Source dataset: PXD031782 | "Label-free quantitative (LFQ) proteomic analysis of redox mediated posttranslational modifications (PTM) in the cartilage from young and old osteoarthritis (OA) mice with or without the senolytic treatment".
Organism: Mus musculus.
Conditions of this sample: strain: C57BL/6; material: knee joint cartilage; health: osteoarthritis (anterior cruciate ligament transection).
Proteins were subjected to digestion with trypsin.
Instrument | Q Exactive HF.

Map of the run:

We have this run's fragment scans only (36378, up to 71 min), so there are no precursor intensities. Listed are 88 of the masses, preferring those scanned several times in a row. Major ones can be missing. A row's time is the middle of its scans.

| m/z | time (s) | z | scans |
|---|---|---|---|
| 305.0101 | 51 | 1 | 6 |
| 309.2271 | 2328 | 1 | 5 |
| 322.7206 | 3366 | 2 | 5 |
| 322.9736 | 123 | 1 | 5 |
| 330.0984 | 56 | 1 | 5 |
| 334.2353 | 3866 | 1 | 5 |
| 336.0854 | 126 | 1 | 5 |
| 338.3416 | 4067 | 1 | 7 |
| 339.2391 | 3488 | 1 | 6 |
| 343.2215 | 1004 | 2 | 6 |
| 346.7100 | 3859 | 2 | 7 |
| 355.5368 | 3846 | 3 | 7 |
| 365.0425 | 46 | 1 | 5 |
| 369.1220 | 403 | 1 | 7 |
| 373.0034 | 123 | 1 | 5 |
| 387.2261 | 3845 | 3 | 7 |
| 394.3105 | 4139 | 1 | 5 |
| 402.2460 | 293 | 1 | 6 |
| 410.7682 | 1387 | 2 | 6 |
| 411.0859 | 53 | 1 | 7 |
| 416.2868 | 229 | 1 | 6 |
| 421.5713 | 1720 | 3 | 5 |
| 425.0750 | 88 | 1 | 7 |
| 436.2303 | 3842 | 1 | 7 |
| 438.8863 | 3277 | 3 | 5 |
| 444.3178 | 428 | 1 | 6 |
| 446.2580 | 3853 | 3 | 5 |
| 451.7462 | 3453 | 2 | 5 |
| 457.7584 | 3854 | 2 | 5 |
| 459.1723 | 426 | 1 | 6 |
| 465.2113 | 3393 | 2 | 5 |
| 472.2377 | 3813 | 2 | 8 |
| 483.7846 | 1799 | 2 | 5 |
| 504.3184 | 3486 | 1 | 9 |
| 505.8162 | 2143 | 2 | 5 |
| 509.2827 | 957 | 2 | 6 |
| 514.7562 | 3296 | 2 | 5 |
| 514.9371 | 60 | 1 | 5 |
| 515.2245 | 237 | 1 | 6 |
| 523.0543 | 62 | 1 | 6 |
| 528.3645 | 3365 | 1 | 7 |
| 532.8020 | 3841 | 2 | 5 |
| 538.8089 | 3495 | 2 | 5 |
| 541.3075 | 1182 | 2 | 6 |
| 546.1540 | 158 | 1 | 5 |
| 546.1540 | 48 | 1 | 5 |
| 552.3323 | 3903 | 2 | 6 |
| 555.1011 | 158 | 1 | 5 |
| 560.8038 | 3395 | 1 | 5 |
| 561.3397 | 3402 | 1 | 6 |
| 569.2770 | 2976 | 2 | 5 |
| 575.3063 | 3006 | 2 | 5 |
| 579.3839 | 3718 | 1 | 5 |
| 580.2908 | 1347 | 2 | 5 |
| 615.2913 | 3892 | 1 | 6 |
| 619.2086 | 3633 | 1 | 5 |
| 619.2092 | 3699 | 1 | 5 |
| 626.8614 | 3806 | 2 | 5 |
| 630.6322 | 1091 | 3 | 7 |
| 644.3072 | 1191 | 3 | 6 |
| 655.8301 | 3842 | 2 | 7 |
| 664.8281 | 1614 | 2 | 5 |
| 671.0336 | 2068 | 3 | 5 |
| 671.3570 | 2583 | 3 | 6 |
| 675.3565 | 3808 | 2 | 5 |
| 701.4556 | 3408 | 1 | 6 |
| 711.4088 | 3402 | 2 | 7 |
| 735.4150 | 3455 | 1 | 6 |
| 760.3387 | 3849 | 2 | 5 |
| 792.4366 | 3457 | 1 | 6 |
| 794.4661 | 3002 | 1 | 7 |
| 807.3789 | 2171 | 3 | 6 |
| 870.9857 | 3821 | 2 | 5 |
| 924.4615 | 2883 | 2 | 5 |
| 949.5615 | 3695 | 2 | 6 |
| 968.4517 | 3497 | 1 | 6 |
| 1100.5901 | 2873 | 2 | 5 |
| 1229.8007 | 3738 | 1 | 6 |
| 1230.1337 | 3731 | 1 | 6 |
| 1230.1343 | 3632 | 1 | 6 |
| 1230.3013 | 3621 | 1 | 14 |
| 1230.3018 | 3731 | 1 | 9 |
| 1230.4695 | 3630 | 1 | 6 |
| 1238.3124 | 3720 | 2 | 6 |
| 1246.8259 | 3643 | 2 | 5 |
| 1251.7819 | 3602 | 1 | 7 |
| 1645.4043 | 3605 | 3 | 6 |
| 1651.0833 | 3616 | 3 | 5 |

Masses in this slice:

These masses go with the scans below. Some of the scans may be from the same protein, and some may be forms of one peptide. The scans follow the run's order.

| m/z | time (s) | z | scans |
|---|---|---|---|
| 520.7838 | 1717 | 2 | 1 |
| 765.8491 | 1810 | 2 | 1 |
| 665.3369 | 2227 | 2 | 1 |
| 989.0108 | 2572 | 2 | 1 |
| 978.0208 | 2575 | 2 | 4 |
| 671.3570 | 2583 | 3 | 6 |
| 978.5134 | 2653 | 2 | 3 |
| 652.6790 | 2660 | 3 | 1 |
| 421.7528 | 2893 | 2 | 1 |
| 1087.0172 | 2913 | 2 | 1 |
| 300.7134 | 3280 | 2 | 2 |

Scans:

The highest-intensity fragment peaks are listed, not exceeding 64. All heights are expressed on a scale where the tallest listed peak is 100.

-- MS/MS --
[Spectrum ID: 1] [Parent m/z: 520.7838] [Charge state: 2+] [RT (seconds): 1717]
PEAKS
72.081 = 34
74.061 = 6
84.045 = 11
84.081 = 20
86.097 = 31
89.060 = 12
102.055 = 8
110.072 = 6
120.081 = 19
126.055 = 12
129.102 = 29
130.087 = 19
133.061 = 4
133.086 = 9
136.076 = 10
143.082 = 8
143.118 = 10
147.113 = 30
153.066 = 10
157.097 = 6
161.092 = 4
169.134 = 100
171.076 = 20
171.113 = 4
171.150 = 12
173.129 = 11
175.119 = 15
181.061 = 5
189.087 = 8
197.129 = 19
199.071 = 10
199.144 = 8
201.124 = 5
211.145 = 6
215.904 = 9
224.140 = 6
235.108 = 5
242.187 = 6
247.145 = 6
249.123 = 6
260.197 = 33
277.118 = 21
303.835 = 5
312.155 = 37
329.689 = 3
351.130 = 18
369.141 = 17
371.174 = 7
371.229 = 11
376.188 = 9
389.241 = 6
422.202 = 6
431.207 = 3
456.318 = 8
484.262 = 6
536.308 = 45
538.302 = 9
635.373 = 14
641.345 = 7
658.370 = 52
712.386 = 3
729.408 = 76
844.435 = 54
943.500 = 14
Explained peaks:
72.08 Imm-V
86.10 Imm-L/I
169.13 a(2)
175.12 y(1)
197.13 b(2)
211.15 internal PL
312.16 b(3)
329.69 y(5)++
371.17 internal PLC[Carbamidomethyl]
431.21 y(3)-NH3
484.26 internal PLC[Carbamidomethyl]L
641.35 y(5)-NH3
658.37 y(5)
712.39 y(6)-NH3
729.41 y(6)
844.44 y(7)
943.50 y(8)
Top hit: PVDAPLC[Carbamidomethyl]LR
Probability: 0.98

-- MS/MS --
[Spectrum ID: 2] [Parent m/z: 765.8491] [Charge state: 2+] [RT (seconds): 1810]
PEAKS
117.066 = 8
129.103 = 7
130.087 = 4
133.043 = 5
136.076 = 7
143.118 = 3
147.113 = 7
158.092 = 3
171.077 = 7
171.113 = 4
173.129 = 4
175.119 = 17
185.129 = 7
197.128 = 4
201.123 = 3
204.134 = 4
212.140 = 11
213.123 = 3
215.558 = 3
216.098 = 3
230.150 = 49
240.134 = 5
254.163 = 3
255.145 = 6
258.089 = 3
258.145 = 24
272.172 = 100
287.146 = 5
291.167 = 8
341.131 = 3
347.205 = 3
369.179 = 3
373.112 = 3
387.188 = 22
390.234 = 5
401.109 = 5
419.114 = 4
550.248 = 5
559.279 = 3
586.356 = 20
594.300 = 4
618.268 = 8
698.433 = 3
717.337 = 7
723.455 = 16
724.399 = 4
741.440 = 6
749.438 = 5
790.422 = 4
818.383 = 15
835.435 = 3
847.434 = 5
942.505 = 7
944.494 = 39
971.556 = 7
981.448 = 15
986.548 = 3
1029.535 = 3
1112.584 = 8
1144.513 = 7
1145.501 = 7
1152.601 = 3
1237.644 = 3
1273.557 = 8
Explained peaks:
117.07 a(1)
133.04 Imm-C(cam)
136.08 Imm-Y
143.12 internal VA-CO
158.09 y(1)-NH3
171.11 internal VA
173.13 internal TV-CO
175.12 y(1)
201.12 internal TV
230.15 a(2)
240.13 b(2)-H2O
254.16 y(2)-H2O
255.15 y(2)-NH3
258.15 b(2)
272.17 y(2)
369.18 b(3)-H2O
387.19 b(3)
550.25 b(4)
618.27 y(5)
717.34 y(6)
818.38 y(7)
981.45 y(8)
1273.56 y(10)
Top hit: [Carbamidomethyl]-SLEYYTVAC[Carbamidomethyl]DPR
Probability: 0.70

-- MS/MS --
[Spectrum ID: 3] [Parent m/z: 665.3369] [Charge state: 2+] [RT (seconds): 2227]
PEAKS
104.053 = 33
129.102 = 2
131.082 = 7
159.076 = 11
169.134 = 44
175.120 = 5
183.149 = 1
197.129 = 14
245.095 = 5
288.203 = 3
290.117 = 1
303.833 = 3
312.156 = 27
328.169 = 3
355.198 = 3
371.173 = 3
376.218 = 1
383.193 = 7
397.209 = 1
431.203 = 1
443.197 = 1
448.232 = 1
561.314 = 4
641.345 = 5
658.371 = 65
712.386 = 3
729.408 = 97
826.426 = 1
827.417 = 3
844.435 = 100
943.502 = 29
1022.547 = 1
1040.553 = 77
Against scan 1, this peptide measures about 289.11 Da heavier. Recurring here: scan 1's y(1), y(5), y(6), y(7) and y(8).
Explained peaks:
104.05 Imm-M
131.08 a(2)
159.08 b(2)
169.13 internal PV-CO
175.12 y(1)
197.13 internal PV
288.20 y(2)
290.12 b(3)
312.16 internal PVD
328.17 internal MPV
371.17 internal PLC[Carbamidomethyl]
383.19 internal PVDA
397.21 internal DAPL
431.20 y(3)-NH3
443.20 internal MPVD
448.23 y(3)
561.31 y(4)
641.35 y(5)-NH3
658.37 y(5)
712.39 y(6)-NH3
729.41 y(6)
826.43 y(7)-H2O
844.44 y(7)
943.50 y(8)
1022.55 y(9)-H2O
1040.55 y(9)
Top hit: SAMPVDAPLC[Carbamidomethyl]LR
Probability: 0.99

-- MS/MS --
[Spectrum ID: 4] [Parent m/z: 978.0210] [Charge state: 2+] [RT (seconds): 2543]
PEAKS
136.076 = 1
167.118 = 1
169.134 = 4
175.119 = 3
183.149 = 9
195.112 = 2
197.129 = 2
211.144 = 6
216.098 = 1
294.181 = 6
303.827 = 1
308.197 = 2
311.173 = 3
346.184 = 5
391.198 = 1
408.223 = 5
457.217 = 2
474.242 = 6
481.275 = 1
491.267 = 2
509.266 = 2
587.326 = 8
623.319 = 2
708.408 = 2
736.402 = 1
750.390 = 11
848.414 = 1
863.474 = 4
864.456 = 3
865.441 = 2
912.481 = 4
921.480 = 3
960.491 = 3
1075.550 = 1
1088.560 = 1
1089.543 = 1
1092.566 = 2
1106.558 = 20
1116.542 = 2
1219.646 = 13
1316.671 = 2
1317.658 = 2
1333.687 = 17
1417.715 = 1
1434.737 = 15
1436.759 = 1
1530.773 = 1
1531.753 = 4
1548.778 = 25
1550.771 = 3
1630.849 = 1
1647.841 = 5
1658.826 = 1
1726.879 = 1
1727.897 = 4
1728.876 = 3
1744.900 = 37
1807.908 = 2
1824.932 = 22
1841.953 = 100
Explained peaks:
136.08 Imm-Y
167.12 internal PP-CO
169.13 internal PV-CO
175.12 y(1)
183.15 a(2)
195.11 internal PP
197.13 internal PV
211.14 b(2)
216.10 internal NT
294.18 internal PPV
308.20 b(3)
311.17 internal PVN
346.18 y(3)
391.20 internal NLY
408.22 internal PPVN
457.22 y(4)-NH3
474.24 y(4)
587.33 y(5)
623.32 internal PPVNTN
708.41 a(7)
736.40 b(7)
750.39 y(6)
863.47 y(7)
912.48 y(16)-H2O++
921.48 y(16)++
960.49 y(8)-NH3
1075.55 b(10)-NH3
1089.54 y(9)-NH3
1092.57 b(10)
1106.56 y(9)
1219.65 y(10)
1316.67 y(11)-NH3
1333.69 y(11)
1417.72 y(12)-NH3
1434.74 y(12)
1530.77 y(13)-H2O
1531.75 y(13)-NH3
1548.78 y(13)
1647.84 y(14)
1726.88 y(15)-H2O
1744.90 y(15)
1824.93 y(16)-NH3
1841.95 y(16)
Top hit: IPPVNTNLENLYLQGNR
Probability: 0.99

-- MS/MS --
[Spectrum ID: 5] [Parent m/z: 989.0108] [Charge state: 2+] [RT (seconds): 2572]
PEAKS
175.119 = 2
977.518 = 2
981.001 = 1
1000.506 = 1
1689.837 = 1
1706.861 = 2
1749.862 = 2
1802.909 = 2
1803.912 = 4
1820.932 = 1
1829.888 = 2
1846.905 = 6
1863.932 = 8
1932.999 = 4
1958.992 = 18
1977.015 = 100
Explained peaks:
175.12 y(1)
977.52 y(8)
1000.51 b(9)
1749.86 y(15)-NH3
1802.91 b(16)
1803.91 b(16) isotope
1846.91 y(16)-NH3
1863.93 y(16)
1977.02 p
Top hit: IPPVNTNLENLYLQGNR + a sodium ion in place of a proton (+21.982 Da) (site open)
Probability: 0.40

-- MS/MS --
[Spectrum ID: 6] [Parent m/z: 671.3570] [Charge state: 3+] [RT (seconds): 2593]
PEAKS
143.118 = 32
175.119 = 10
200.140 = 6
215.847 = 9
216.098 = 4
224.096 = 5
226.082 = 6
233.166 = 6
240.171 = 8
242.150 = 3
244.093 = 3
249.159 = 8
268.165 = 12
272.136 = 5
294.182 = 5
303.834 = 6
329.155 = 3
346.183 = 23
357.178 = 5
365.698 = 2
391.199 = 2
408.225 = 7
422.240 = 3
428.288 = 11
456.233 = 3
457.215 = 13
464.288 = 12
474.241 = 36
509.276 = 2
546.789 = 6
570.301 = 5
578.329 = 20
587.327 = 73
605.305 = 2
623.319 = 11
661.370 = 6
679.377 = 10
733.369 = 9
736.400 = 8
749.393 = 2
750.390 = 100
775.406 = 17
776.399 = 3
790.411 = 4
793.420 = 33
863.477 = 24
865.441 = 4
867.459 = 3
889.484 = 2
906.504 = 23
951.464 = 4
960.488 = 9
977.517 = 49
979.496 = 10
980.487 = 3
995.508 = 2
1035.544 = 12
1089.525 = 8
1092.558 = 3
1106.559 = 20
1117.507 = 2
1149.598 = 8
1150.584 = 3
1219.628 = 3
Compared with scan 4, the neutral mass is about 57.02 Da heavier. Recurring here: that scan's y(1), y(3), y(4), y(5), y(6), y(7) and y(9). Shifted by that mass: scan 4's b(2) to 268.17, b(7) to 793.42, b(10) to 1149.60.
Explained peaks:
143.12 a(1)
175.12 y(1)
216.10 internal NT
226.08 internal EN-H2O
240.17 a(2)
242.15 internal LQ
244.09 internal EN
268.17 b(2)
272.14 y(2)-NH3
294.18 internal PPV
329.16 y(3)-NH3
346.18 y(3)
357.18 internal NLE
391.20 internal NLY
408.23 internal PPVN
456.23 y(4)-H2O
457.22 y(4)-NH3
464.29 b(4)
474.24 y(4)
509.28 internal PPVNT
570.30 y(5)-NH3
578.33 b(5)
587.33 y(5)
623.32 internal PPVNTN
661.37 b(6)-H2O
679.38 b(6)
733.37 y(6)-NH3
750.39 y(6)
775.41 b(7)-H2O
776.40 b(7)-NH3
793.42 b(7)
863.48 y(7)
889.48 b(8)-NH3
906.50 b(8)
960.49 y(8)-NH3
977.52 y(8)
1035.54 b(9)
1089.53 y(9)-NH3
1106.56 y(9)
1149.60 b(10)
Top hit: [Carbamidomethyl]-IPPVNTNLENLYLQGNR
Probability: 0.70

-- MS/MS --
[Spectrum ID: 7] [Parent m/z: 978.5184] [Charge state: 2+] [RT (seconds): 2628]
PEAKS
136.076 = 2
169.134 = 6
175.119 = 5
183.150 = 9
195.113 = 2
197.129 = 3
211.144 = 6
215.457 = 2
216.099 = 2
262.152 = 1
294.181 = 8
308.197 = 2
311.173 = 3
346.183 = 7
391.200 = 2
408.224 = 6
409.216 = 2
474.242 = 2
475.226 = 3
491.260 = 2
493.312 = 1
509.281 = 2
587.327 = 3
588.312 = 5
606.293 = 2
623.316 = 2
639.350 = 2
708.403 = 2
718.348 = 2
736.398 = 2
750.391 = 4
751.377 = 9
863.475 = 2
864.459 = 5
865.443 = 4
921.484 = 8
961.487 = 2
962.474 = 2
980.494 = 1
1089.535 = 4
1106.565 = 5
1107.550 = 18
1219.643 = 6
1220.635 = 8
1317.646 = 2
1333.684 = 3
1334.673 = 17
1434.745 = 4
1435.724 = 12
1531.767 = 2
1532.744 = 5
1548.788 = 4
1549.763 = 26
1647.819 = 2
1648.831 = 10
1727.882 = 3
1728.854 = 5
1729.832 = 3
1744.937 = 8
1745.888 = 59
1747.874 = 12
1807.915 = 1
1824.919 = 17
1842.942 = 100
Explained peaks:
136.08 Imm-Y
169.13 internal PV-CO
175.12 y(1)
183.15 a(2)
195.11 internal PP
197.13 internal PV
211.14 b(2)
216.10 internal NT
294.18 internal PPV
308.20 b(3)
311.17 internal PVN
346.18 y(3)
391.20 internal NLY
408.22 internal PPVN
474.24 y(4)
587.33 y(5)
750.39 y(6)
863.48 y(7)
962.47 b(9)-NH3
1089.54 y(9)-NH3
1106.57 y(9)
1219.64 y(10)
1317.65 y(11)-NH3
1334.67 y(11)
1435.72 y(12)
1531.77 y(13)-H2O
1532.74 y(13)-NH3
1549.76 y(13)
1648.83 y(14)
1727.88 y(15)-H2O
1728.85 y(15)-NH3
1745.89 y(15)
1824.92 y(16)-H2O
1842.94 y(16)
Top hit: IPPVNTDLENLYLQGNR
Probability: 0.90

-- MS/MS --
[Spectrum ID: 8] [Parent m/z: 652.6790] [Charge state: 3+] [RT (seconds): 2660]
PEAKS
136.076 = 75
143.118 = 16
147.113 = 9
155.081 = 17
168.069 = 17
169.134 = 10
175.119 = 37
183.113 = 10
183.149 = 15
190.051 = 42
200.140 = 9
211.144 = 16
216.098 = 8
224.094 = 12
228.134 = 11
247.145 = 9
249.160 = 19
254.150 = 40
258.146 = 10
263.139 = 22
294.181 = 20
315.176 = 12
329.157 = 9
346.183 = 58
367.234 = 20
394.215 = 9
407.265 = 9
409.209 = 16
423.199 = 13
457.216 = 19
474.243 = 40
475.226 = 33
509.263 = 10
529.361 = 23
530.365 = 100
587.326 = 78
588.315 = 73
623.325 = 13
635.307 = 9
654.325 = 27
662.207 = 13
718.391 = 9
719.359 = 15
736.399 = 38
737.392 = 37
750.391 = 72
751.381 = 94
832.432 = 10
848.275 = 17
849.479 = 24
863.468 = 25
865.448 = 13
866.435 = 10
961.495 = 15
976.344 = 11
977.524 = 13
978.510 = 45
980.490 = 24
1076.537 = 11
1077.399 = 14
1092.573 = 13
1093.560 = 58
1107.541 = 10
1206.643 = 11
The same neutral mass as scan 7, at another charge. Recurring here: scan 7's b(2), y(1), y(3), y(4), y(5), y(6) and y(7).
Explained peaks:
136.08 Imm-Y
175.12 y(1)
183.15 a(2)
211.14 b(2)
294.18 internal PPV
329.16 y(3)-NH3
346.18 y(3)
407.27 b(4)
457.22 y(4)-NH3
474.24 y(4)
587.33 y(5)
737.39 b(7)
750.39 y(6)
863.47 y(7)
961.50 b(9)-H2O
977.52 y(8)
978.51 p++
1076.54 b(10)-NH3
1093.56 b(10)
1206.64 b(11)
Top hit: IPPVNTDLENLYLQGNR
Probability: 0.98

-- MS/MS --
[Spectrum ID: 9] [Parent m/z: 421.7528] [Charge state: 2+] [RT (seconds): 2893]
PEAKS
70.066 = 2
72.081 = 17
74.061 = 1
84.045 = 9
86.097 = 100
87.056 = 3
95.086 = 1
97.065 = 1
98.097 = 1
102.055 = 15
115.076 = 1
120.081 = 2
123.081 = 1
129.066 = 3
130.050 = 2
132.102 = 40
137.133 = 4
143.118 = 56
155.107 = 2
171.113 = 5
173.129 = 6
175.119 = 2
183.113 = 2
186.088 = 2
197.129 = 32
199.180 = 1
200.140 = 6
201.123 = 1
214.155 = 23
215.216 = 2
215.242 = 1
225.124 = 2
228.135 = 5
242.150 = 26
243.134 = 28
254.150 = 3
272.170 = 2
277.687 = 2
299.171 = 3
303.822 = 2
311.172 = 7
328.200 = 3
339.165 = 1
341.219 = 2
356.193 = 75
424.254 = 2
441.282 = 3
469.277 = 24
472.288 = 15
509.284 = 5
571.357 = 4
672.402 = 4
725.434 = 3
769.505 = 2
Explained peaks:
84.05 Imm-E-H2O
86.10 Imm-L/I
87.06 Imm-N
102.06 Imm-E
132.10 y(1)
143.12 a(1)
171.11 b(1)
186.09 internal AN
200.14 internal NL-CO
214.16 a(2)
228.14 internal NL
242.15 b(2)
243.13 y(2)-H2O
299.17 internal ANL
328.20 a(3)
339.17 b(3)-NH3
341.22 internal NLI
356.19 b(3)
441.28 a(4)
469.28 b(4)
Top hit: [Carbamidomethyl]-LANLIEI
Probability: 0.90

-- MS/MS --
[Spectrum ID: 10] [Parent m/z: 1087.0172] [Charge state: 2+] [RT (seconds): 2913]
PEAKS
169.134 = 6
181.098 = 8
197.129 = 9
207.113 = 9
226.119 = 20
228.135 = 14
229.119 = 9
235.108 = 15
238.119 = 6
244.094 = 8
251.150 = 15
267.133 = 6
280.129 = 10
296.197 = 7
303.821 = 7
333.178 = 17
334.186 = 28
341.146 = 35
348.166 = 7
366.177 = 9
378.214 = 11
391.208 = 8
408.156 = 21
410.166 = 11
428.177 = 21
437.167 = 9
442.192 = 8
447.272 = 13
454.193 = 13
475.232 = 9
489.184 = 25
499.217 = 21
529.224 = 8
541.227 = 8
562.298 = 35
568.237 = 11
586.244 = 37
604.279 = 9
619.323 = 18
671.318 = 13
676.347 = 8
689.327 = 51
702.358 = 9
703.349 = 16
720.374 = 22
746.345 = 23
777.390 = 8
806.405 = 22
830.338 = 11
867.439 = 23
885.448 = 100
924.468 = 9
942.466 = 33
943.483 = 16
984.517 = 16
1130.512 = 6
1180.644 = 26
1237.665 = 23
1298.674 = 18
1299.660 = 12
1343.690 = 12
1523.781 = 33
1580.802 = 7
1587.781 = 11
Explained peaks:
228.14 a(2)
238.12 b(2)-H2O
267.13 y(2)
296.20 internal PVV
334.19 internal PVH
341.15 internal PQD
366.18 b(3)-H2O
428.18 internal PQDS
447.27 internal PVHL
499.22 b(4)
562.30 internal PVHLD
568.24 b(5)-H2O
586.24 b(5)
604.28 internal PM[Oxidation]YPV
619.32 internal PVHLDG
671.32 y(6)-H2O
689.33 y(6)
703.35 internal PM[Oxidation]YPVV
830.34 b(7)
867.44 y(8)-H2O
885.45 y(8)
984.52 y(9)
1180.64 y(11)
1343.69 y(12)
1587.78 y(14)
Top hit: [Carbamidomethyl]-TPQDSPM[Oxidation]YPVVPVHLDGTF
Probability: 0.25
Also possible: [Carbamidomethyl]-TPQDSP[Oxidation]MYPVVPVHLDGTF [0.10]

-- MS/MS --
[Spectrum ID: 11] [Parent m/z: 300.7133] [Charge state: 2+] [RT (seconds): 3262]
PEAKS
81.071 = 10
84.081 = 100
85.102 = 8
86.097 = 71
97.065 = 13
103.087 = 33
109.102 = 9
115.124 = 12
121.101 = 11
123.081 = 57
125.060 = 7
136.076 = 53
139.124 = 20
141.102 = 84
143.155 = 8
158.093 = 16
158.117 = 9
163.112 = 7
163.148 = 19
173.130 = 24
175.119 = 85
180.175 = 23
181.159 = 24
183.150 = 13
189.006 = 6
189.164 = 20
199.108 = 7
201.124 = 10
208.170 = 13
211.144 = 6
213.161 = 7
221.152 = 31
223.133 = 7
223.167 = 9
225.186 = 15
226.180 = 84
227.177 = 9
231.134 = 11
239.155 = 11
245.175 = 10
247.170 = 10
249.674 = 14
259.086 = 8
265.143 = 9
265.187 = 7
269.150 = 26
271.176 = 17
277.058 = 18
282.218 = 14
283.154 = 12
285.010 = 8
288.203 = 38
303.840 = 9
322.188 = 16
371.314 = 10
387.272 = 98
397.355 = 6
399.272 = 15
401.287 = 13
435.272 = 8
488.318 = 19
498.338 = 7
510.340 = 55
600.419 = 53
Explained peaks: -
Top hit: no peptide assigned

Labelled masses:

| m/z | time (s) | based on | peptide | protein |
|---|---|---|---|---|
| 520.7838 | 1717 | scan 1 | PVDAPLC[Carbamidomethyl]LR | Fmod |
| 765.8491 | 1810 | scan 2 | [Carbamidomethyl]-SLEYYTVAC[Carbamidomethyl]DPR (uncertain) | Ear1, if the peptide is right |
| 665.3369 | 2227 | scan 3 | SAMPVDAPLC[Carbamidomethyl]LR | Fmod |
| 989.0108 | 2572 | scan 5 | IPPVNTNLENLYLQGNR and a sodium ion in place of a proton (+21.982 Da), position not fixed by the fragments (only a guess) | Fmod, if the peptide is right |
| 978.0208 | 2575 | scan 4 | IPPVNTNLENLYLQGNR | Fmod |
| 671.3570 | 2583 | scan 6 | [Carbamidomethyl]-IPPVNTNLENLYLQGNR (uncertain) | Fmod, if the peptide is right |
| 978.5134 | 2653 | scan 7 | IPPVNTDLENLYLQGNR | Fmod (or a close relative) |
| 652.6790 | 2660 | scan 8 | IPPVNTDLENLYLQGNR | Fmod (or a close relative) |
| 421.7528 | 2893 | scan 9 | [Carbamidomethyl]-LANLIEI | Fmod (or a close relative) |
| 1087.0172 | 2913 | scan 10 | [Carbamidomethyl]-TPQDSPM[Oxidation]YPVVPVHLDGTF (only a guess) | Ear1 (or a close relative), if the peptide is right |
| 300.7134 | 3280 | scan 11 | unknown | - |

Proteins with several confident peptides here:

- Scans 1, 3, 4, 7, 8 and 9: 5 peptides of Fibromodulin (Fmod, P50608). These scans cover residues 308-324 and 358-376 of its 376 residues. 2 of the peptides could also come from a close relative. Scans 5 and 6 may belong here too.